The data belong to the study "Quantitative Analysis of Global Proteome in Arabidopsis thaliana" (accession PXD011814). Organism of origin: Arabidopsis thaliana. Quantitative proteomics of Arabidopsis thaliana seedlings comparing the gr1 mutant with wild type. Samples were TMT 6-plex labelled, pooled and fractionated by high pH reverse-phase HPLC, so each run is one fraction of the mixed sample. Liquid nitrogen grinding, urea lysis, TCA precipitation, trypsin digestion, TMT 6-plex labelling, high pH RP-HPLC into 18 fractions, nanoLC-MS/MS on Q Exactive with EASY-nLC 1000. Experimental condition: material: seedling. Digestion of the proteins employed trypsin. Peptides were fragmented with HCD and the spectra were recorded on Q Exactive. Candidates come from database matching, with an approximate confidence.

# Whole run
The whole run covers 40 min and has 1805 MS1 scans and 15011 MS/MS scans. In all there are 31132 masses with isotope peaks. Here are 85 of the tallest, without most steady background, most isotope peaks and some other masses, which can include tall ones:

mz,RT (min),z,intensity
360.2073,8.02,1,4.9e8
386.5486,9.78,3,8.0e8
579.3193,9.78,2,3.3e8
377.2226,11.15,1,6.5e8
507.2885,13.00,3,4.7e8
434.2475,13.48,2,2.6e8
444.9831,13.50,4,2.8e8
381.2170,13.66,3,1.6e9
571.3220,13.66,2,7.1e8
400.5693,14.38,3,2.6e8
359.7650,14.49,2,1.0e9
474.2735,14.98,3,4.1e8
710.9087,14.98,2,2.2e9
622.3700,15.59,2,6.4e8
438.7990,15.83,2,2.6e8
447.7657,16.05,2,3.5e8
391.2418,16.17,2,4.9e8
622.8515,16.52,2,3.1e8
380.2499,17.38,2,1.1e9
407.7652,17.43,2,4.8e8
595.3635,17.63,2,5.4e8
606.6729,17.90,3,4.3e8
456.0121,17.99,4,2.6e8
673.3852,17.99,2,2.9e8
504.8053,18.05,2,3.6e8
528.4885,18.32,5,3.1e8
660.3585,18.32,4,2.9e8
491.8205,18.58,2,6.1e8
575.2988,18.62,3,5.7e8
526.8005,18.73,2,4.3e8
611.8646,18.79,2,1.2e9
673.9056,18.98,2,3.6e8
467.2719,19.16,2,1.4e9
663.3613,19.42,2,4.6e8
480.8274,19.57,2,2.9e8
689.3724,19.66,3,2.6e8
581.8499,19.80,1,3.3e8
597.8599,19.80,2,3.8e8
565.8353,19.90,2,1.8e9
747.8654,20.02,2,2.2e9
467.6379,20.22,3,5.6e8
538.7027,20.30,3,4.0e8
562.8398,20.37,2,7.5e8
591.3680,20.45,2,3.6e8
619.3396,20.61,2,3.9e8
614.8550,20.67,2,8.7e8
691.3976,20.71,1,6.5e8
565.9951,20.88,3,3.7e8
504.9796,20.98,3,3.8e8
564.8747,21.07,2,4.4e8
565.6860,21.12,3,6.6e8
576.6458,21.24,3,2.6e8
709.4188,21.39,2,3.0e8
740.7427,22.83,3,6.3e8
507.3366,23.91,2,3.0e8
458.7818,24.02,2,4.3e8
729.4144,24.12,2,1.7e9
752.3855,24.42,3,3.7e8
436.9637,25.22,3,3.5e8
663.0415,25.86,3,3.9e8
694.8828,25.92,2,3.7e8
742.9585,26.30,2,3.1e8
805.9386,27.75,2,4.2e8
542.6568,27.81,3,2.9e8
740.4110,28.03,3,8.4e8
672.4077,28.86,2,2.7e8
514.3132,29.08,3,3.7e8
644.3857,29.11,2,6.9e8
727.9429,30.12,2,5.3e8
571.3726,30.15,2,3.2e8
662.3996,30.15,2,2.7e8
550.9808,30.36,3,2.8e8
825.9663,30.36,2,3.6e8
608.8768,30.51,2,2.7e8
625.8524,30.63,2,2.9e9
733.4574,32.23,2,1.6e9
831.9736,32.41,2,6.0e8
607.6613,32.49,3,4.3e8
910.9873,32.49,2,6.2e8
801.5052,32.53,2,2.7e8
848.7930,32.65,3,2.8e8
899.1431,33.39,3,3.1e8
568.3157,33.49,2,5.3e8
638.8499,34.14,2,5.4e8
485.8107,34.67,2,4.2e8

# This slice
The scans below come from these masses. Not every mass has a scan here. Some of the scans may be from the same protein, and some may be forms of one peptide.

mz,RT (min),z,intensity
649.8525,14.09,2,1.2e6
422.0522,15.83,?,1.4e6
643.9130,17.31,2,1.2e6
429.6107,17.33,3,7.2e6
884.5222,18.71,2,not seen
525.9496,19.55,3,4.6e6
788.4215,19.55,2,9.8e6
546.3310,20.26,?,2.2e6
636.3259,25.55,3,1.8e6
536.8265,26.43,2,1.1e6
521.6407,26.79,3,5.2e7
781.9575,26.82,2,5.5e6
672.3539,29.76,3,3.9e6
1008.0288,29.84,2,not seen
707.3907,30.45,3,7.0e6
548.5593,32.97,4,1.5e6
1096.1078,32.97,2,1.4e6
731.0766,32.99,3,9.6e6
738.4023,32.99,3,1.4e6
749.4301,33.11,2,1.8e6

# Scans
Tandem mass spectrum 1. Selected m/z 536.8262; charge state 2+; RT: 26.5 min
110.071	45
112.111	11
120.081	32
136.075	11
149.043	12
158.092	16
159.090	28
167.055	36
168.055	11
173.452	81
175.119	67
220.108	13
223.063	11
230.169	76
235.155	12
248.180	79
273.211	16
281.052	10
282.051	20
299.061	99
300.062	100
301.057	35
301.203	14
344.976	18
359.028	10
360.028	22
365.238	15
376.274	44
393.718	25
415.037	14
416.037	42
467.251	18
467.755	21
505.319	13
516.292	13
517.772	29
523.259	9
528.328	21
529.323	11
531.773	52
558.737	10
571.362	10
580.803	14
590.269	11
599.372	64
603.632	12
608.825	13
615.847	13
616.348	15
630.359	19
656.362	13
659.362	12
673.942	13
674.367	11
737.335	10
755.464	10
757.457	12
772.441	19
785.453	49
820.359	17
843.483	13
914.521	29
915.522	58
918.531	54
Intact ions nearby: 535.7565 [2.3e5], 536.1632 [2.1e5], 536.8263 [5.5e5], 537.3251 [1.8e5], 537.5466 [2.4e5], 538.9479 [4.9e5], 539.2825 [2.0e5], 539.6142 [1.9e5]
Proposed sequence: [+229.1629]-ALGGAWLR - probable
Peaks accounted for:
110.071	45	none
112.111	11	none
120.081	32	none
136.075	11	none
149.043	12	none
158.092	16	y(1)-NH3
159.090	28	imm(W)
167.055	36	none
168.055	11	none
173.452	81	none
175.119	67	y(1)
220.108	13	none
223.063	11	none
230.169	76	intact tag
235.155	12	none
248.180	79	none
273.211	16	a(1)
281.052	10	none
282.051	20	none
299.061	99	none
300.062	100	none
301.057	35	none
301.203	14	b(1)
344.976	18	none
359.028	10	none
360.028	22	none
365.238	15	none
376.274	44	none
393.718	25	none
415.037	14	none
416.037	42	none
467.251	18	none
467.755	21	none
505.319	13	none
516.292	13	none
517.772	29	none
523.259	9	none
528.328	21	b(4)
529.323	11	none
531.773	52	none
558.737	10	none
571.362	10	none
580.803	14	none
590.269	11	none
599.372	64	b(5)
603.632	12	none
608.825	13	none
615.847	13	none
616.348	15	none
630.359	19	none
656.362	13	none
659.362	12	y(6)
673.942	13	none
674.367	11	none
737.335	10	none
755.464	10	none
757.457	12	a(6)
772.441	19	y(7)
785.453	49	b(6)
820.359	17	none
843.483	13	none
914.521	29	none
915.522	58	none
918.531	54	none

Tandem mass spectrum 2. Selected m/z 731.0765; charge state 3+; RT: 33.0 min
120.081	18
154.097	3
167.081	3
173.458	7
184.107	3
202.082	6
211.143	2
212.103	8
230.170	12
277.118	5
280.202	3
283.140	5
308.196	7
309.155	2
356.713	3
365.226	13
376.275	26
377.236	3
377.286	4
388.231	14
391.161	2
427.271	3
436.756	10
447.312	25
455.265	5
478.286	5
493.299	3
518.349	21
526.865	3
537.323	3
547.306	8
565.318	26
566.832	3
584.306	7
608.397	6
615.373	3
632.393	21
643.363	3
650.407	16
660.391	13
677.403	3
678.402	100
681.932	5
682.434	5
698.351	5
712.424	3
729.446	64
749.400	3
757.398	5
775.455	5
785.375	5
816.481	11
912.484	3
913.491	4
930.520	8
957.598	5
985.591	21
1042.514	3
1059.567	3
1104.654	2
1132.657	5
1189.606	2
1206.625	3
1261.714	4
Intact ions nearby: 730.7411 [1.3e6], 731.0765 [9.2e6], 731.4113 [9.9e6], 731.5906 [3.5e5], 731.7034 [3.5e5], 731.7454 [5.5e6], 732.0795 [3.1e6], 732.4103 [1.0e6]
Proposed sequence: [+229.1629]-FTSLPPLFENSPNAAK[+229.1629] - confident
Peaks accounted for:
120.081	18	imm(F)
154.097	3	none
167.081	3	none
173.458	7	none
184.107	3	internal-PN-CO
202.082	6	internal-NS
211.143	2	internal-LP
212.103	8	internal-PN
230.170	12	intact tag
277.118	5	internal-FE
280.202	3	none
283.140	5	internal-PNA
308.196	7	internal-LPP
309.155	2	none
356.713	3	y(5)-NH3++
365.226	13	y(5)++
376.275	26	y(1)
377.236	3	b(1)
377.286	4	none
388.231	14	none
391.161	2	internal-FEN
427.271	3	none
436.756	10	none
447.312	25	y(2)
455.265	5	internal-PPLF
478.286	5	b(2)
493.299	3	none
518.349	21	y(3)
526.865	3	none
537.323	3	a(3)
547.306	8	b(3)-H2O
565.318	26	b(3)
566.832	3	none
584.306	7	internal-PPLFE
608.397	6	none
615.373	3	none
632.393	21	y(4)
643.363	3	none
650.407	16	a(4)
660.391	13	b(4)-H2O
677.403	3	none
678.402	100	b(4)
681.932	5	none
682.434	5	none
698.351	5	internal-PPLFEN
712.424	3	y(5)-NH3
729.446	64	y(5)
749.400	3	none
757.398	5	none
775.455	5	b(5)
785.375	5	none
816.481	11	y(6)
912.484	3	none
913.491	4	y(7)-NH3
930.520	8	y(7)
957.598	5	a(7)
985.591	21	b(7)
1042.514	3	none
1059.567	3	y(8)
1104.654	2	none
1132.657	5	b(8)
1189.606	2	y(9)-NH3
1206.625	3	y(9)
1261.714	4	b(9)

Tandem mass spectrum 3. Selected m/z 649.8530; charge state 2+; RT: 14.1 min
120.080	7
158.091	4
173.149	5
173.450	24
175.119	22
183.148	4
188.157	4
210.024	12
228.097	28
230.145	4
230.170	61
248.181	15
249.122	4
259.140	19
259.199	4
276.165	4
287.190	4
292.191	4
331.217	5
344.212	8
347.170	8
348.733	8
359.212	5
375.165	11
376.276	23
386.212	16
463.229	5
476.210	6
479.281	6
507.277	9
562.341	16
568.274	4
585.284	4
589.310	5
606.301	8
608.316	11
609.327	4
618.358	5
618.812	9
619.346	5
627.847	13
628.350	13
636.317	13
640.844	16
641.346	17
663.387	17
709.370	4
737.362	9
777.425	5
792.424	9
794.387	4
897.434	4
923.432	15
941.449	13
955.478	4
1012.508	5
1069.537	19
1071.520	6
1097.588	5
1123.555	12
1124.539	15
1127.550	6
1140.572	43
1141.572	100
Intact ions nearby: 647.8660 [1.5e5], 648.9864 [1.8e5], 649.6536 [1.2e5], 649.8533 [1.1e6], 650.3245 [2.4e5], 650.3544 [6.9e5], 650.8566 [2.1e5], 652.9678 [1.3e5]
Proposed sequence: [+229.1629]-GGYETGEK[+229.1629] - confident
Peaks accounted for:
120.080	7	none
158.091	4	none
173.149	5	none
173.450	24	none
175.119	22	none
183.148	4	none
188.157	4	none
210.024	12	none
228.097	28	none
230.145	4	none
230.170	61	intact tag
248.181	15	none
249.122	4	none
259.140	19	none
259.199	4	a(1)
276.165	4	none
287.190	4	b(1)
292.191	4	none
331.217	5	none
344.212	8	b(2)
347.170	8	none
348.733	8	none
359.212	5	none
375.165	11	none
376.276	23	y(1)
386.212	16	none
463.229	5	none
476.210	6	none
479.281	6	a(3)
507.277	9	b(3)
562.341	16	y(3)
568.274	4	none
585.284	4	none
589.310	5	none
606.301	8	none
608.316	11	none
609.327	4	none
618.358	5	none
618.812	9	none
619.346	5	none
627.847	13	none
628.350	13	none
636.317	13	b(4)
640.844	16	parent-H2O++
641.346	17	parent-NH3++
663.387	17	y(4)
709.370	4	a(5)
737.362	9	b(5)
777.425	5	none
792.424	9	y(5)
794.387	4	b(6)
897.434	4	none
923.432	15	b(7)
941.449	13	none
955.478	4	y(6)
1012.508	5	y(7)
1069.537	19	none
1071.520	6	none
1097.588	5	none
1123.555	12	none
1124.539	15	none
1127.550	6	none
1140.572	43	none
1141.572	100	none

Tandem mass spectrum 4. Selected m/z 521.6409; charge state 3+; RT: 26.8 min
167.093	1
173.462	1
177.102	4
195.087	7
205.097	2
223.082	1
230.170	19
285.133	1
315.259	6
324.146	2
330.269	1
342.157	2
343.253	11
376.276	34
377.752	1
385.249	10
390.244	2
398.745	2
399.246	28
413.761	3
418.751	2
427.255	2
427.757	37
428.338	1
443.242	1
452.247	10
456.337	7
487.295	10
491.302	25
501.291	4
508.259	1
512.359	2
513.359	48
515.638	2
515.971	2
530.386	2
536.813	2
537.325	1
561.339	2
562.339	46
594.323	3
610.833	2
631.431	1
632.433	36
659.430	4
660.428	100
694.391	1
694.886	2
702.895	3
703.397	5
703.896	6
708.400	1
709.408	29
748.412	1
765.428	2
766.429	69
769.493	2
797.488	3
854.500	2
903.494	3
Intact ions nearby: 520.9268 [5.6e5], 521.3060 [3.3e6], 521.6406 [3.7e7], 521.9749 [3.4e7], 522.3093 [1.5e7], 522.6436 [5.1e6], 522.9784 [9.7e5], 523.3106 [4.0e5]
Proposed sequence: [+229.1629]-IIGFHGFADK[+229.1629] - confident
Peaks accounted for:
167.093	1	internal-HG-CO
173.462	1	none
177.102	4	internal-GF-CO
195.087	7	internal-HG
205.097	2	internal-GF
223.082	1	none
230.170	19	intact tag
285.133	1	internal-FH
315.259	6	a(1)
324.146	2	none
330.269	1	none
342.157	2	internal-GFH
343.253	11	b(1)
376.276	34	y(1)
377.752	1	none
385.249	10	none
390.244	2	b(5)-H2O++
398.745	2	none
399.246	28	b(5)++
413.761	3	none
418.751	2	b(6)-H2O++
427.255	2	none
427.757	37	b(6)++
428.338	1	a(2)
443.242	1	y(6)-H2O++
452.247	10	y(6)++
456.337	7	b(2)
487.295	10	none
491.302	25	y(2)
501.291	4	b(7)++
508.259	1	none
512.359	2	none
513.359	48	b(3)
515.638	2	parent-H2O+++
515.971	2	parent-NH3+++
530.386	2	none
536.813	2	b(8)++
537.325	1	none
561.339	2	none
562.339	46	y(3)
594.323	3	b(9)++
610.833	2	y(9)++
631.431	1	none
632.433	36	a(4)
659.430	4	none
660.428	100	b(4)
694.391	1	none
694.886	2	none
702.895	3	none
703.397	5	none
703.896	6	none
708.400	1	none
709.408	29	y(4)
748.412	1	y(5)-H2O
765.428	2	none
766.429	69	y(5)
769.493	2	a(5)
797.488	3	b(5)
854.500	2	b(6)
903.494	3	y(6)

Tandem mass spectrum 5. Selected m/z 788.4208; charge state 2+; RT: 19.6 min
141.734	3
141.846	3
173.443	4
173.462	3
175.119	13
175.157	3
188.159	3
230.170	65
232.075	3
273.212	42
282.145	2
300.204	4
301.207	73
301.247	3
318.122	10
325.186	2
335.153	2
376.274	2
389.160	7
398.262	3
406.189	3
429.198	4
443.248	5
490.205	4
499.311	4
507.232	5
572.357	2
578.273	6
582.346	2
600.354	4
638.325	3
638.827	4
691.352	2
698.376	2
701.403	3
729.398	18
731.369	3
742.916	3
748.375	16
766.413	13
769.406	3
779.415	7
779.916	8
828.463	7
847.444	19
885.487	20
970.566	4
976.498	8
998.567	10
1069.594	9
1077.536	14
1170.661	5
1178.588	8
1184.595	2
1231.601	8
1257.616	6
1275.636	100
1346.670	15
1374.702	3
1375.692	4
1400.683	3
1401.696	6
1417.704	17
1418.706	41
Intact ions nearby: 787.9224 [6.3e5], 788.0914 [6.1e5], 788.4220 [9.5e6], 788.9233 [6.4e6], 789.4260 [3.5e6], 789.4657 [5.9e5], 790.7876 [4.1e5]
Proposed sequence: [+229.1629]-APTTEVGLATAC[+57.0215]R - confident
Peaks accounted for:
141.734	3	none
141.846	3	none
173.443	4	none
173.462	3	none
175.119	13	y(1)
175.157	3	none
188.159	3	none
230.170	65	intact tag
232.075	3	internal-AC[+57.0215]
273.212	42	a(1)
282.145	2	none
300.204	4	none
301.207	73	b(1)
301.247	3	none
318.122	10	y(2)-NH3
325.186	2	none
335.153	2	y(2)
376.274	2	none
389.160	7	y(3)-NH3
398.262	3	b(2)
406.189	3	y(3)
429.198	4	internal-PTTE
443.248	5	none
490.205	4	y(4)-NH3
499.311	4	b(3)
507.232	5	y(4)
572.357	2	a(4)
578.273	6	y(5)
582.346	2	b(4)-H2O
600.354	4	b(4)
638.325	3	y(12)++
638.827	4	y(12)++ isotope
691.352	2	y(6)
698.376	2	none
701.403	3	a(5)
729.398	18	b(5)
731.369	3	none
742.916	3	none
748.375	16	y(7)
766.413	13	none
769.406	3	none
779.415	7	parent-H2O++
779.916	8	parent-NH3++
828.463	7	b(6)
847.444	19	y(8)
885.487	20	b(7)
970.566	4	none
976.498	8	y(9)
998.567	10	b(8)
1069.594	9	b(9)
1077.536	14	y(10)
1170.661	5	b(10)
1178.588	8	y(11)
1184.595	2	none
1231.601	8	none
1257.616	6	y(12)-H2O
1275.636	100	y(12)
1346.670	15	none
1374.702	3	none
1375.692	4	none
1400.683	3	none
1401.696	6	none
1417.704	17	none
1418.706	41	none

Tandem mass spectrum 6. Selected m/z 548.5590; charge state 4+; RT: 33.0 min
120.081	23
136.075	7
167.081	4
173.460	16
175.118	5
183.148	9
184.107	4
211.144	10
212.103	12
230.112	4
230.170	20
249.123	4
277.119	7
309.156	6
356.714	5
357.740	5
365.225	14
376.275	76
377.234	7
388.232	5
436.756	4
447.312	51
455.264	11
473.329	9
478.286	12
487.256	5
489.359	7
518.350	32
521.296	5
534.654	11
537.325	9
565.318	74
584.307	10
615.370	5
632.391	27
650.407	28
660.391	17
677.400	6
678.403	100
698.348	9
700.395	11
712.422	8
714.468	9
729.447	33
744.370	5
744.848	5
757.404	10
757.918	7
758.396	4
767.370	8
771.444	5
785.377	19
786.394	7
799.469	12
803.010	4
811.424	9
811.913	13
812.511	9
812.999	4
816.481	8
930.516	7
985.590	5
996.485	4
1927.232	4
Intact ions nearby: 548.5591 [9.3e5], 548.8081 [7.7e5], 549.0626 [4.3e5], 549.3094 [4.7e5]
The same neutral mass as scan 2, at another charge and at about the same time. Recurring here: that scan's y(1), y(2), y(3), y(4), y(5), y(5)++, y(6) and y(7).
Proposed sequence: [+229.1629]-FTSLPPLFENSPNAAK[+229.1629] - confident
Peaks accounted for:
120.081	23	imm(F)
136.075	7	none
167.081	4	none
173.460	16	none
175.118	5	none
183.148	9	internal-LP-CO
184.107	4	internal-PN-CO
211.144	10	internal-LP
212.103	12	internal-PN
230.112	4	none
230.170	20	intact tag
249.123	4	internal-FE-CO
277.119	7	internal-FE
309.156	6	none
356.714	5	y(5)-NH3++
357.740	5	none
365.225	14	y(5)++
376.275	76	y(1)
377.234	7	b(1)
388.232	5	none
436.756	4	none
447.312	51	y(2)
455.264	11	internal-PPLF
473.329	9	none
478.286	12	b(2)
487.256	5	internal-PLFE
489.359	7	none
518.350	32	y(3)
521.296	5	none
534.654	11	none
537.325	9	a(3)
565.318	74	b(3)
584.307	10	internal-PPLFE
615.370	5	y(4)-NH3
632.391	27	y(4)
650.407	28	a(4)
660.391	17	b(4)-H2O
677.400	6	none
678.403	100	b(4)
698.348	9	internal-PPLFEN
700.395	11	none
712.422	8	y(5)-NH3
714.468	9	none
729.447	33	y(5)
744.370	5	none
744.848	5	none
757.404	10	y(12)++
757.918	7	none
758.396	4	none
767.370	8	none
771.444	5	none
785.377	19	none
786.394	7	none
799.469	12	none
803.010	4	none
811.424	9	none
811.913	13	none
812.511	9	none
812.999	4	none
816.481	8	y(6)
930.516	7	y(7)
985.590	5	b(7)
996.485	4	none
1927.232	4	none

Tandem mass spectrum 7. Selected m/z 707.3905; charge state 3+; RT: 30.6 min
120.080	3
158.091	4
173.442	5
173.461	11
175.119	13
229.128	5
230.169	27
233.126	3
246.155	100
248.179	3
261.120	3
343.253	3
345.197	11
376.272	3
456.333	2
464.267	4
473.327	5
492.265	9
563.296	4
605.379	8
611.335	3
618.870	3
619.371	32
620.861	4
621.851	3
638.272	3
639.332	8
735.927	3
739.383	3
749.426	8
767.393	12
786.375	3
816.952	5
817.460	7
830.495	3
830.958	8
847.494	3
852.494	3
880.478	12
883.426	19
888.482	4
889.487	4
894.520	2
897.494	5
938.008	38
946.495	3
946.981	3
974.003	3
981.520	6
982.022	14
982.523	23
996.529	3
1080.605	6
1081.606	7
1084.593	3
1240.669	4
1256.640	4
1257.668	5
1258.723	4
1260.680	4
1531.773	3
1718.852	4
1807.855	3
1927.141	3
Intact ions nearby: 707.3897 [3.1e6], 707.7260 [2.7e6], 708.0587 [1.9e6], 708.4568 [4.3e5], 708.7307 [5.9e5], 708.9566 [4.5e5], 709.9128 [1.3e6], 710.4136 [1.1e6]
Proposed sequence: [+229.1629]-DFFQLK[+229.1629]PYYVDAR - confident
Peaks accounted for:
120.080	3	imm(F)
158.091	4	y(1)-NH3
173.442	5	none
173.461	11	none
175.119	13	y(1)
229.128	5	y(2)-NH3
230.169	27	intact tag
233.126	3	none
246.155	100	y(2)
248.179	3	none
261.120	3	none
343.253	3	none
345.197	11	b(1)
376.272	3	none
456.333	2	none
464.267	4	a(2)
473.327	5	none
492.265	9	b(2)
563.296	4	none
605.379	8	none
611.335	3	a(3)
618.870	3	none
619.371	32	b(6)++
620.861	4	none
621.851	3	none
638.272	3	none
639.332	8	b(3)
735.927	3	none
739.383	3	none
749.426	8	b(8)++
767.393	12	b(4)
786.375	3	y(6)
816.952	5	none
817.460	7	none
830.495	3	none
830.958	8	b(9)++
847.494	3	none
852.494	3	none
880.478	12	b(5)
883.426	19	y(7)
888.482	4	y(12)++
889.487	4	none
894.520	2	none
897.494	5	none
938.008	38	b(11)++
946.495	3	none
946.981	3	none
974.003	3	none
981.520	6	none
982.022	14	none
982.523	23	none
996.529	3	none
1080.605	6	none
1081.606	7	none
1084.593	3	none
1240.669	4	none
1256.640	4	none
1257.668	5	none
1258.723	4	none
1260.680	4	none
1531.773	3	none
1718.852	4	none
1807.855	3	none
1927.141	3	none

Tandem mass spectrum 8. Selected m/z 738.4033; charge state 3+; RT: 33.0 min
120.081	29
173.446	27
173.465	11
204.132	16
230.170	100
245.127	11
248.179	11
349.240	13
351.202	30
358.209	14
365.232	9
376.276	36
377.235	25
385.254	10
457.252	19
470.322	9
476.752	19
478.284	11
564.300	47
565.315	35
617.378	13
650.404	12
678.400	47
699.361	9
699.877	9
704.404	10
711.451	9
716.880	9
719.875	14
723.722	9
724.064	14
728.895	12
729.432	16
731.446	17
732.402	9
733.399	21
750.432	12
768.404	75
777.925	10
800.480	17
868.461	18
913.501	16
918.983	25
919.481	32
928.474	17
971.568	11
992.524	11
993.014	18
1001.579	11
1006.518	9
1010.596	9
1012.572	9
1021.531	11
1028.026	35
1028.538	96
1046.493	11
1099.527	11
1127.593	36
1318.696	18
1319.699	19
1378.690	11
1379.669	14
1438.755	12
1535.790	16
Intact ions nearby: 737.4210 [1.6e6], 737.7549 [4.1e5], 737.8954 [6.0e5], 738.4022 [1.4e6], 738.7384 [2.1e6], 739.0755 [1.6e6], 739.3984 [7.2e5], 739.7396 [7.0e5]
Proposed sequence: [+229.1629]-FTSLPPLFENSPNAAK[+229.1629] with a sodium ion in place of a proton (+21.982 Da) (unlocalised) - possible
Peaks accounted for:
120.081	29	imm(F)
173.446	27	none
173.465	11	none
204.132	16	none
230.170	100	intact tag
245.127	11	none
248.179	11	none
349.240	13	a(1)
351.202	30	none
358.209	14	internal-PLF
365.232	9	y(5)++
376.276	36	y(1)
377.235	25	b(1)
385.254	10	none
457.252	19	y(7)-NH3++
470.322	9	none
476.752	19	none
478.284	11	b(2)
564.300	47	none
565.315	35	b(3)
617.378	13	none
650.404	12	a(4)
678.400	47	b(4)
699.361	9	none
699.877	9	none
704.404	10	none
711.451	9	none
716.880	9	none
719.875	14	y(11)++
723.722	9	none
724.064	14	none
728.895	12	none
729.432	16	y(5)
731.446	17	none
732.402	9	parent-H2O+++
733.399	21	none
750.432	12	none
768.404	75	y(12)++
777.925	10	none
800.480	17	none
868.461	18	y(14)++
913.501	16	y(7)-NH3
918.983	25	y(15)++
919.481	32	y(15)++ isotope
928.474	17	none
971.568	11	none
992.524	11	none
993.014	18	none
1001.579	11	none
1006.518	9	none
1010.596	9	none
1012.572	9	none
1021.531	11	none
1028.026	35	none
1028.538	96	none
1046.493	11	none
1099.527	11	none
1127.593	36	none
1318.696	18	none
1319.699	19	none
1378.690	11	none
1379.669	14	none
1438.755	12	y(11)
1535.790	16	y(12)

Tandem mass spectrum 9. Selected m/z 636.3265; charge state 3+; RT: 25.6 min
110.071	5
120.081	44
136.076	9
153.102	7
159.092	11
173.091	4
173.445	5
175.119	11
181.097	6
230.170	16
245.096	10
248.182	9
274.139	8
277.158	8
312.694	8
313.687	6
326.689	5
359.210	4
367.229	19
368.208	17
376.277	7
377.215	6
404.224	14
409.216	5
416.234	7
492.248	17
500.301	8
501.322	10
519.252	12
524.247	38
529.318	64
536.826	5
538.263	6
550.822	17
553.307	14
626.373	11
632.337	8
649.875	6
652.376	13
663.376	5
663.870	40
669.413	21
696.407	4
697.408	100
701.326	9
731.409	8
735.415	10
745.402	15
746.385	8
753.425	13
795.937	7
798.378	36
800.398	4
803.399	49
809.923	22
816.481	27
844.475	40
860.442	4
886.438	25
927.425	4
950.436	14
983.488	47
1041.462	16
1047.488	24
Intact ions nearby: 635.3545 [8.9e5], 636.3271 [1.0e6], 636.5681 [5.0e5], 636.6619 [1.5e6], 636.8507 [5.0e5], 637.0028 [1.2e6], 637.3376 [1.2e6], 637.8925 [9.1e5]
Proposed sequence: [+229.1629]-HWVTINEPYEFSR - confident
Peaks accounted for:
110.071	5	imm(H)
120.081	44	imm(F)
136.076	9	imm(Y)
153.102	7	none
159.092	11	imm(W)
173.091	4	none
173.445	5	none
175.119	11	y(1)
181.097	6	none
230.170	16	intact tag
245.096	10	none
248.182	9	none
274.139	8	none
277.158	8	b(2)++
312.694	8	none
313.687	6	none
326.689	5	b(3)++
359.210	4	none
367.229	19	b(1)
368.208	17	b(4)-H2O++
376.277	7	none
377.215	6	b(4)++
404.224	14	none
409.216	5	y(3)
416.234	7	none
492.248	17	none
500.301	8	none
501.322	10	none
519.252	12	none
524.247	38	none
529.318	64	none
536.826	5	none
538.263	6	y(4)
550.822	17	none
553.307	14	b(2)
626.373	11	none
632.337	8	none
649.875	6	none
652.376	13	b(3)
663.376	5	none
663.870	40	none
669.413	21	none
696.407	4	none
697.408	100	none
701.326	9	y(5)
731.409	8	none
735.415	10	b(4)-H2O
745.402	15	none
746.385	8	none
753.425	13	b(4)
795.937	7	none
798.378	36	y(6)
800.398	4	none
803.399	49	none
809.923	22	none
816.481	27	none
844.475	40	none
860.442	4	none
886.438	25	none
927.425	4	y(7)
950.436	14	none
983.488	47	none
1041.462	16	y(8)
1047.488	24	none

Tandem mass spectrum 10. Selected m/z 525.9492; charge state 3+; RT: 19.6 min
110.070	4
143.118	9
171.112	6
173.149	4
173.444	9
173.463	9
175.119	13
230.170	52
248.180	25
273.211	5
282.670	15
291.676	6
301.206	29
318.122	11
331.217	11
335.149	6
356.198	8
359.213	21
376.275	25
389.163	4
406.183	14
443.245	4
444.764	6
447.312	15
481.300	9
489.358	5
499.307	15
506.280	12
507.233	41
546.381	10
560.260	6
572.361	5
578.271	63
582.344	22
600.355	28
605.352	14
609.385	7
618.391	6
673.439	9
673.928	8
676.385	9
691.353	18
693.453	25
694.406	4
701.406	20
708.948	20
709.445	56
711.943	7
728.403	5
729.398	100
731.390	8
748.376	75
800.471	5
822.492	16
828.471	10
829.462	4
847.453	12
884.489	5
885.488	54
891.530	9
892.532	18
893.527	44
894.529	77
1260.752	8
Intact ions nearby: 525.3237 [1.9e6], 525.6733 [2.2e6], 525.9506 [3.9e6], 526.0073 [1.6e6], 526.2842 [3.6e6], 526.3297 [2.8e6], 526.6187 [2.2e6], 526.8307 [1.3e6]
Same neutral mass as scan 5, at another charge and at about the same time. Shared peaks include scan 5's y(1), y(2), y(3), y(4), y(5), y(6), y(7) and y(8).
Proposed sequence: [+229.1629]-APTTEVGLATAC[+57.0215]R - confident
Peaks accounted for:
110.070	4	none
143.118	9	internal-GL-CO
171.112	6	internal-GL
173.149	4	none
173.444	9	none
173.463	9	none
175.119	13	y(1)
230.170	52	intact tag
248.180	25	none
273.211	5	a(1)
282.670	15	none
291.676	6	none
301.206	29	b(1)
318.122	11	y(2)-NH3
331.217	11	none
335.149	6	y(2)
356.198	8	none
359.213	21	none
376.275	25	none
389.163	4	y(3)-NH3
406.183	14	y(3)
443.245	4	none
444.764	6	none
447.312	15	none
481.300	9	b(3)-H2O
489.358	5	none
499.307	15	b(3)
506.280	12	none
507.233	41	y(4)
546.381	10	none
560.260	6	y(5)-H2O
572.361	5	a(4)
578.271	63	y(5)
582.344	22	b(4)-H2O
600.355	28	b(4)
605.352	14	none
609.385	7	none
618.391	6	none
673.439	9	none
673.928	8	none
676.385	9	none
691.353	18	y(6)
693.453	25	none
694.406	4	none
701.406	20	a(5)
708.948	20	none
709.445	56	none
711.943	7	none
728.403	5	none
729.398	100	b(5)
731.390	8	none
748.376	75	y(7)
800.471	5	a(6)
822.492	16	none
828.471	10	b(6)
829.462	4	none
847.453	12	y(8)
884.489	5	none
885.488	54	b(7)
891.530	9	none
892.532	18	none
893.527	44	none
894.529	77	none
1260.752	8	none

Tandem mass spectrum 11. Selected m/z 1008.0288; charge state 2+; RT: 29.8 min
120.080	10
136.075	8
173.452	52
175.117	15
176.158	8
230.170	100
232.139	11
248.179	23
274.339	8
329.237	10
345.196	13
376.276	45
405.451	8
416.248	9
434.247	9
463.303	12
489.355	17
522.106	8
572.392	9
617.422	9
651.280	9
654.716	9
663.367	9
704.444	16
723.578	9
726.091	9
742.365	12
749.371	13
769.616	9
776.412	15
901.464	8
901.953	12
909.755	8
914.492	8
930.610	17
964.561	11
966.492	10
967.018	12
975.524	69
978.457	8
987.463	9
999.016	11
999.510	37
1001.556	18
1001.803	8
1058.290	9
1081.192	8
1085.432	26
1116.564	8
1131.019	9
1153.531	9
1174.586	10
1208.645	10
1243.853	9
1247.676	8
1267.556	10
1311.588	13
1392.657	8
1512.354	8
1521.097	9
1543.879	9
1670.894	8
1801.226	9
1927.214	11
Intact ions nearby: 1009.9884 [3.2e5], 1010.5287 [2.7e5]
Proposed sequence: [+229.1629]-DYNTC[+57.0215]SDLLSQLK[+229.1629] - confident
Peaks accounted for:
120.080	10	none
136.075	8	imm(Y)
173.452	52	none
175.117	15	none
176.158	8	none
230.170	100	intact tag
232.139	11	none
248.179	23	none
274.339	8	none
329.237	10	none
345.196	13	b(1)
376.276	45	y(1)
405.451	8	none
416.248	9	none
434.247	9	none
463.303	12	none
489.355	17	y(2)
522.106	8	none
572.392	9	none
617.422	9	y(3)
651.280	9	none
654.716	9	none
663.367	9	none
704.444	16	y(4)
723.578	9	none
726.091	9	none
742.365	12	none
749.371	13	none
769.616	9	none
776.412	15	none
901.464	8	none
901.953	12	none
909.755	8	none
914.492	8	none
930.610	17	y(6)
964.561	11	none
966.492	10	none
967.018	12	none
975.524	69	none
978.457	8	none
987.463	9	none
999.016	11	parent-H2O++
999.510	37	parent-NH3++
1001.556	18	none
1001.803	8	none
1058.290	9	none
1081.192	8	none
1085.432	26	b(7)
1116.564	8	none
1131.019	9	none
1153.531	9	none
1174.586	10	none
1208.645	10	none
1243.853	9	none
1247.676	8	none
1267.556	10	none
1311.588	13	b(9)
1392.657	8	none
1512.354	8	none
1521.097	9	none
1543.879	9	none
1670.894	8	y(12)
1801.226	9	none
1927.214	11	none

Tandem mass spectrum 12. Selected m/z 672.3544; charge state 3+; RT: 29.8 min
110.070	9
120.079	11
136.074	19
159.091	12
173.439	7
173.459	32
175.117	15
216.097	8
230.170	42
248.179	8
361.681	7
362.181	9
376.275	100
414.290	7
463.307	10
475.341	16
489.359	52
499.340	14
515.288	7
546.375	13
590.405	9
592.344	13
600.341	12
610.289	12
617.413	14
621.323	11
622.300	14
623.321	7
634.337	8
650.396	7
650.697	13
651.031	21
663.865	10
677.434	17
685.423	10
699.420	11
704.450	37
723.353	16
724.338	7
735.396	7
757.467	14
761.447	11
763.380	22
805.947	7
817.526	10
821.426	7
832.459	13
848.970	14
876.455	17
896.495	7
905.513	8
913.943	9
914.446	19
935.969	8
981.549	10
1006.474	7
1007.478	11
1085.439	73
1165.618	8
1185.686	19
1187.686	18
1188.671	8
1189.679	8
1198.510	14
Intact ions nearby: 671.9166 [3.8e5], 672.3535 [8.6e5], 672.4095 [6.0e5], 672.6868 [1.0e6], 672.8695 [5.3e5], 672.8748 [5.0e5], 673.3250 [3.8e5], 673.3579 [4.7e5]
The same neutral mass as scan 11, at another charge and at about the same time. Shared peaks include that scan's b(7), y(1), y(2), y(3) and y(4).
Proposed sequence: [+229.1629]-DYNTC[+57.0215]SDLLSQLK[+229.1629] - confident
Peaks accounted for:
110.070	9	none
120.079	11	none
136.074	19	imm(Y)
159.091	12	none
173.439	7	none
173.459	32	none
175.117	15	none
216.097	8	none
230.170	42	intact tag
248.179	8	none
361.681	7	none
362.181	9	none
376.275	100	y(1)
414.290	7	none
463.307	10	none
475.341	16	none
489.359	52	y(2)
499.340	14	none
515.288	7	none
546.375	13	none
590.405	9	none
592.344	13	none
600.341	12	none
610.289	12	none
617.413	14	y(3)
621.323	11	none
622.300	14	b(3)
623.321	7	none
634.337	8	none
650.396	7	none
650.697	13	none
651.031	21	none
663.865	10	none
677.434	17	none
685.423	10	none
699.420	11	none
704.450	37	y(4)
723.353	16	b(4)
724.338	7	none
735.396	7	none
757.467	14	none
761.447	11	none
763.380	22	none
805.947	7	none
817.526	10	y(5)
821.426	7	none
832.459	13	none
848.970	14	none
876.455	17	none
896.495	7	none
905.513	8	none
913.943	9	none
914.446	19	none
935.969	8	none
981.549	10	none
1006.474	7	none
1007.478	11	none
1085.439	73	b(7)
1165.618	8	none
1185.686	19	none
1187.686	18	none
1188.671	8	none
1189.679	8	none
1198.510	14	b(8)

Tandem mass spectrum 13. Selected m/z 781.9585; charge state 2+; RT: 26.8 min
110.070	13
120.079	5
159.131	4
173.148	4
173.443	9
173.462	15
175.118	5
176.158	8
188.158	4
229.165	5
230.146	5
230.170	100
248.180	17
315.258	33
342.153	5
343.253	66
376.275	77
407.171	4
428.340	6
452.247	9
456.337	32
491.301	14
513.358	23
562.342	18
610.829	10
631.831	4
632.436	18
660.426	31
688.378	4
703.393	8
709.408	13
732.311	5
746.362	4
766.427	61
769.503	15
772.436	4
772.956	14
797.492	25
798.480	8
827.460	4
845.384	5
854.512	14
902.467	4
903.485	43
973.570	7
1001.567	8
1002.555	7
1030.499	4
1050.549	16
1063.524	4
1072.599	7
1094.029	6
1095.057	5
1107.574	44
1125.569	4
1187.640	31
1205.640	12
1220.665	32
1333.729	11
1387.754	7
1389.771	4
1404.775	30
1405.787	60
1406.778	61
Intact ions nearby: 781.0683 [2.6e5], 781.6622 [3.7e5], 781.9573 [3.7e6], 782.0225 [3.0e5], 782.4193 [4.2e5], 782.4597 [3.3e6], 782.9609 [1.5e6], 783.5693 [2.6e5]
Same neutral mass as scan 4, in a different charge state and at about the same time. Shared peaks include that scan's y(1), y(2), y(3), y(4), y(5), y(6), y(6)++ and y(9)++.
Proposed sequence: [+229.1629]-IIGFHGFADK[+229.1629] - confident
Peaks accounted for:
110.070	13	imm(H)
120.079	5	imm(F)
159.131	4	none
173.148	4	none
173.443	9	none
173.462	15	none
175.118	5	none
176.158	8	none
188.158	4	none
229.165	5	none
230.146	5	none
230.170	100	intact tag
248.180	17	none
315.258	33	a(1)
342.153	5	internal-GFH
343.253	66	b(1)
376.275	77	y(1)
407.171	4	none
428.340	6	a(2)
452.247	9	y(6)++
456.337	32	b(2)
491.301	14	y(2)
513.358	23	b(3)
562.342	18	y(3)
610.829	10	y(9)++
631.831	4	none
632.436	18	a(4)
660.426	31	b(4)
688.378	4	none
703.393	8	none
709.408	13	y(4)
732.311	5	none
746.362	4	none
766.427	61	y(5)
769.503	15	none
772.436	4	none
772.956	14	parent-H2O++
797.492	25	b(5)
798.480	8	none
827.460	4	none
845.384	5	none
854.512	14	b(6)
902.467	4	none
903.485	43	y(6)
973.570	7	none
1001.567	8	b(7)
1002.555	7	none
1030.499	4	none
1050.549	16	y(7)
1063.524	4	none
1072.599	7	none
1094.029	6	none
1095.057	5	none
1107.574	44	y(8)
1125.569	4	none
1187.640	31	b(9)
1205.640	12	none
1220.665	32	y(9)
1333.729	11	none
1387.754	7	none
1389.771	4	none
1404.775	30	none
1405.787	60	none
1406.778	61	none

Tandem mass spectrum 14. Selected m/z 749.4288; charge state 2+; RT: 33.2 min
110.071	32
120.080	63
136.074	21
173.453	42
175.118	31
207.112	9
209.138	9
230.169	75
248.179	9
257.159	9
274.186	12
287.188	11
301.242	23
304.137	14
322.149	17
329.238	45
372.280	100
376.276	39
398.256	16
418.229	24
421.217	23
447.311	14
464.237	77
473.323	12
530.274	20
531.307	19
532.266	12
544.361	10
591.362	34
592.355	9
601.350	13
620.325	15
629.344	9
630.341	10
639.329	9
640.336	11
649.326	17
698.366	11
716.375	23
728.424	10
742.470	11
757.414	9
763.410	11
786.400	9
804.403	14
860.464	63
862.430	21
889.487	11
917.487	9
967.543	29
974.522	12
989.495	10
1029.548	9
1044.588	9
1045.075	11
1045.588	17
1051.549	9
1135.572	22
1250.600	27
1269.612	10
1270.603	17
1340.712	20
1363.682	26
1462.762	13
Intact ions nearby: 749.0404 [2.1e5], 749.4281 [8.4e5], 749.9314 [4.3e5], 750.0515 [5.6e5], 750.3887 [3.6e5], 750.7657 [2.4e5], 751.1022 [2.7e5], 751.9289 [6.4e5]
Proposed sequence: [+229.1629]-GMLPEFFAK[+229.1629] - confident
Peaks accounted for:
110.071	32	none
120.080	63	imm(F)
136.074	21	none
173.453	42	none
175.118	31	none
207.112	9	none
209.138	9	none
230.169	75	intact tag
248.179	9	none
257.159	9	none
274.186	12	none
287.188	11	b(1)
301.242	23	none
304.137	14	none
322.149	17	none
329.238	45	none
372.280	100	none
376.276	39	y(1)
398.256	16	none
418.229	24	b(2)
421.217	23	none
447.311	14	y(2)
464.237	77	none
473.323	12	none
530.274	20	none
531.307	19	b(3)
532.266	12	none
544.361	10	none
591.362	34	none
592.355	9	none
601.350	13	none
620.325	15	none
629.344	9	none
630.341	10	none
639.329	9	none
640.336	11	none
649.326	17	none
698.366	11	none
716.375	23	none
728.424	10	none
742.470	11	none
757.414	9	b(5)
763.410	11	none
786.400	9	none
804.403	14	none
860.464	63	none
862.430	21	none
889.487	11	none
917.487	9	none
967.543	29	y(6)
974.522	12	none
989.495	10	none
1029.548	9	none
1044.588	9	none
1045.075	11	none
1045.588	17	none
1051.549	9	b(7)
1135.572	22	none
1250.600	27	none
1269.612	10	none
1270.603	17	none
1340.712	20	none
1363.682	26	none
1462.762	13	none

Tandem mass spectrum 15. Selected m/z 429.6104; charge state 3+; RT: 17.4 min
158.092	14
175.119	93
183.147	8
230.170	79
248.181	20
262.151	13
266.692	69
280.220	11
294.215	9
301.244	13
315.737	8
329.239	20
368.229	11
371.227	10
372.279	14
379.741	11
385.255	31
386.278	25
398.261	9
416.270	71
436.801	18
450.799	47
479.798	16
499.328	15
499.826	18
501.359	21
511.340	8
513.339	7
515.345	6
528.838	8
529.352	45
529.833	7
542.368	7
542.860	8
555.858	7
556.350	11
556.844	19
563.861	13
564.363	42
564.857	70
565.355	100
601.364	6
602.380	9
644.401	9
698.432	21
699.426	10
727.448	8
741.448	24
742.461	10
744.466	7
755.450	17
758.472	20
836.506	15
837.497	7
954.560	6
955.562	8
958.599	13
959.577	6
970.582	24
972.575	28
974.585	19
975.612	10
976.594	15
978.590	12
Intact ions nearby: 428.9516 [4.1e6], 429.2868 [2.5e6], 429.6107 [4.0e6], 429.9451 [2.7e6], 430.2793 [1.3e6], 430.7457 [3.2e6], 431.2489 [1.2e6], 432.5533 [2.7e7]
Proposed sequence: [+229.1629]-VSIPEK[+229.1629]R - probable
Peaks accounted for:
158.092	14	y(1)-NH3
175.119	93	y(1)
183.147	8	none
230.170	79	intact tag
248.181	20	none
262.151	13	none
266.692	69	y(2)++
280.220	11	none
294.215	9	none
301.244	13	a(1)
315.737	8	none
329.239	20	b(1)
368.229	11	none
371.227	10	y(4)-NH3++
372.279	14	none
379.741	11	y(4)++
385.255	31	none
386.278	25	none
398.261	9	b(2)-H2O
416.270	71	b(2)
436.801	18	none
450.799	47	none
479.798	16	y(6)++
499.328	15	none
499.826	18	none
501.359	21	a(3)
511.340	8	b(3)-H2O
513.339	7	none
515.345	6	y(2)-NH3
528.838	8	none
529.352	45	b(3)
529.833	7	none
542.368	7	none
542.860	8	none
555.858	7	none
556.350	11	none
556.844	19	none
563.861	13	none
564.363	42	none
564.857	70	none
565.355	100	none
601.364	6	none
602.380	9	none
644.401	9	none
698.432	21	none
699.426	10	none
727.448	8	none
741.448	24	y(4)-NH3
742.461	10	none
744.466	7	none
755.450	17	b(5)
758.472	20	y(4)
836.506	15	none
837.497	7	none
954.560	6	none
955.562	8	none
958.599	13	none
959.577	6	none
970.582	24	none
972.575	28	none
974.585	19	none
975.612	10	none
976.594	15	none
978.590	12	none

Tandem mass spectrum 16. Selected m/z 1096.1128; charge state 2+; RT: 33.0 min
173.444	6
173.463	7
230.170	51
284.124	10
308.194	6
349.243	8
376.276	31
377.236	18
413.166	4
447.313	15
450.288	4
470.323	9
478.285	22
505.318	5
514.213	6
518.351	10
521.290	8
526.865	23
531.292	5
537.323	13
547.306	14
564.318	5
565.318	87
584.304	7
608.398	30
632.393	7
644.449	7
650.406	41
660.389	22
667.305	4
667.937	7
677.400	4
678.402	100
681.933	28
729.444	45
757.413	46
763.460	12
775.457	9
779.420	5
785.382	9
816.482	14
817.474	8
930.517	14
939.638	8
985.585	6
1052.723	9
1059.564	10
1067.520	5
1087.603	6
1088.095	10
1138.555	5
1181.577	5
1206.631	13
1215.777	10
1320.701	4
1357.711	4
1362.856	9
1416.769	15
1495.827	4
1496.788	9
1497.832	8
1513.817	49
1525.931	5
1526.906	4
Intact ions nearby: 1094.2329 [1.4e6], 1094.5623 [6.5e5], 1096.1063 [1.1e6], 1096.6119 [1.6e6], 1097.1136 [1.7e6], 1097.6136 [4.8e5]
The same neutral mass as scan 2, in a different charge state and at about the same time. Recurring here: that scan's y(2), y(3), y(4), y(5), y(6), y(7), y(8) and y(9).
Proposed sequence: [+229.1629]-FTSLPPLFENSPNAAK[+229.1629] - confident
Peaks accounted for:
173.444	6	none
173.463	7	none
230.170	51	intact tag
284.124	10	none
308.194	6	none
349.243	8	a(1)
376.276	31	y(1)
377.236	18	b(1)
413.166	4	none
447.313	15	y(2)
450.288	4	a(2)
470.323	9	none
478.285	22	b(2)
505.318	5	none
514.213	6	none
518.351	10	y(3)
521.290	8	none
526.865	23	none
531.292	5	none
537.323	13	a(3)
547.306	14	b(3)-H2O
564.318	5	none
565.318	87	b(3)
584.304	7	internal-PPLFE
608.398	30	none
632.393	7	y(4)
644.449	7	none
650.406	41	a(4)
660.389	22	b(4)-H2O
667.305	4	none
667.937	7	none
677.400	4	none
678.402	100	b(4)
681.933	28	none
729.444	45	y(5)
757.413	46	y(12)++
763.460	12	none
775.457	9	b(5)
779.420	5	none
785.382	9	none
816.482	14	y(6)
817.474	8	none
930.517	14	y(7)
939.638	8	none
985.585	6	b(7)
1052.723	9	none
1059.564	10	y(8)
1067.520	5	none
1087.603	6	parent-NH3++
1088.095	10	parent-NH3++ isotope
1138.555	5	none
1181.577	5	none
1206.631	13	y(9)
1215.777	10	none
1320.701	4	none
1357.711	4	none
1362.856	9	none
1416.769	15	y(11)
1495.827	4	none
1496.788	9	y(12)-NH3
1497.832	8	none
1513.817	49	y(12)
1525.931	5	none
1526.906	4	none

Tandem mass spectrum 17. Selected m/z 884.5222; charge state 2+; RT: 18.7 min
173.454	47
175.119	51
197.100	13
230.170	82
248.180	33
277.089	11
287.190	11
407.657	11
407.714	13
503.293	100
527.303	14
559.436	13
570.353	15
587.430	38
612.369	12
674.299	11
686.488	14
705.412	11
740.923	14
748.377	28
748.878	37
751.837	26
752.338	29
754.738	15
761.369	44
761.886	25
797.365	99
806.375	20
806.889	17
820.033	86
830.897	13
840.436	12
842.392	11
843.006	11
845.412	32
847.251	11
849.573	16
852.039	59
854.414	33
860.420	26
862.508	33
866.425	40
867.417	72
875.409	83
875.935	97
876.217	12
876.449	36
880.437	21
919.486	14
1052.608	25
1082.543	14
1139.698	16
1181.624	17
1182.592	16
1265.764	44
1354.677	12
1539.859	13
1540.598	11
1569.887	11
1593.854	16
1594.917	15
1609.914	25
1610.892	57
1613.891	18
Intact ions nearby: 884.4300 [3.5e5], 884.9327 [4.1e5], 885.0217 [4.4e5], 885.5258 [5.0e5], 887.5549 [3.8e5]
Proposed sequence: [+229.1629]-K[+229.1629]VYVTTDGSAIR - confident
Peaks accounted for:
173.454	47	none
175.119	51	y(1)
197.100	13	none
230.170	82	intact tag
248.180	33	none
277.089	11	none
287.190	11	none
407.657	11	none
407.714	13	none
503.293	100	y(5)
527.303	14	none
559.436	13	a(1)
570.353	15	none
587.430	38	b(1)
612.369	12	none
674.299	11	none
686.488	14	b(2)
705.412	11	b(9)++
740.923	14	b(10)++
748.377	28	none
748.878	37	none
751.837	26	none
752.338	29	none
754.738	15	none
761.369	44	none
761.886	25	none
797.365	99	none
806.375	20	none
806.889	17	none
820.033	86	none
830.897	13	none
840.436	12	none
842.392	11	none
843.006	11	none
845.412	32	none
847.251	11	none
849.573	16	b(3)
852.039	59	none
854.414	33	none
860.420	26	none
862.508	33	none
866.425	40	none
867.417	72	none
875.409	83	none
875.935	97	none
876.217	12	none
876.449	36	none
880.437	21	none
919.486	14	y(9)
1052.608	25	none
1082.543	14	y(10)
1139.698	16	none
1181.624	17	y(11)
1182.592	16	none
1265.764	44	b(7)
1354.677	12	none
1539.859	13	none
1540.598	11	none
1569.887	11	none
1593.854	16	none
1594.917	15	none
1609.914	25	none
1610.892	57	none
1613.891	18	none

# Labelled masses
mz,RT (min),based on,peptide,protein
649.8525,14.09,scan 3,[+229.1629]-GGYETGEK[+229.1629],BGLU25
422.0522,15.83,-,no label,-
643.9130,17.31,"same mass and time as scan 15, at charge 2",[+229.1629]-VSIPEK[+229.1629]R,VTE1
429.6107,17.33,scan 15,[+229.1629]-VSIPEK[+229.1629]R,VTE1
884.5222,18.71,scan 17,[+229.1629]-K[+229.1629]VYVTTDGSAIR,JAL11
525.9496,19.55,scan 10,[+229.1629]-APTTEVGLATAC[+57.0215]R,VTE1
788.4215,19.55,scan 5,[+229.1629]-APTTEVGLATAC[+57.0215]R,VTE1
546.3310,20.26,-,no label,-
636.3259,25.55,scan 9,[+229.1629]-HWVTINEPYEFSR,BGLU25
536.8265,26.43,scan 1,[+229.1629]-ALGGAWLR,At1g31830
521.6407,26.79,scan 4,[+229.1629]-IIGFHGFADK[+229.1629],JAL11 (or a close relative)
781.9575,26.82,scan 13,[+229.1629]-IIGFHGFADK[+229.1629],JAL11 (or a close relative)
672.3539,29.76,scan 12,[+229.1629]-DYNTC[+57.0215]SDLLSQLK[+229.1629],RPN12A
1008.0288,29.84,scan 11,[+229.1629]-DYNTC[+57.0215]SDLLSQLK[+229.1629],RPN12A
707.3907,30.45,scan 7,[+229.1629]-DFFQLK[+229.1629]PYYVDAR,RPN12A
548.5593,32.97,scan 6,[+229.1629]-FTSLPPLFENSPNAAK[+229.1629],RPN12A
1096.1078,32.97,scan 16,[+229.1629]-FTSLPPLFENSPNAAK[+229.1629],RPN12A
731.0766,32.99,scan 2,[+229.1629]-FTSLPPLFENSPNAAK[+229.1629],RPN12A
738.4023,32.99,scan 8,"[+229.1629]-FTSLPPLFENSPNAAK[+229.1629] plus a sodium ion in place of a proton (+21.982 Da), site not determined (only a guess)","RPN12A, if the peptide is right"
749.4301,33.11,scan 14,[+229.1629]-GMLPEFFAK[+229.1629],At1g31830

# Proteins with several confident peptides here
- Scans 1 and 14: 2 peptides of Probable polyamine transporter At1g31830 (At1g31830, Q9C6S5). These scans cover residues 303-310 and 343-351 of its 495 residues.
- Scans 2, 6, 7, 11, 12 and 16: 3 peptides of 26S proteasome non-ATPase regulatory subunit 8 homolog A (RPN12A, Q9SGW3). These scans cover residues 23-35, 41-56 and 84-96 of its 267 residues. Scan 8 may belong here too.
- Scans 3 and 9: 2 peptides of Probable inactive beta-glucosidase 25 (BGLU25, O82772). These scans cover residues 197-217 of its 531 residues.
- Scans 4, 13 and 17: 2 peptides of Jacalin-related lectin 11 (JAL11, Q5XF82). These scans cover residues 123-132 and 172-183 of its 444 residues. 1 of the peptides could also come from a close relative.
- Scans 5, 10 and 15: 2 peptides of Tocopherol cyclase, chloroplastic (VTE1, Q94FY7). These scans cover residues 99-105 and 395-407 of its 488 residues.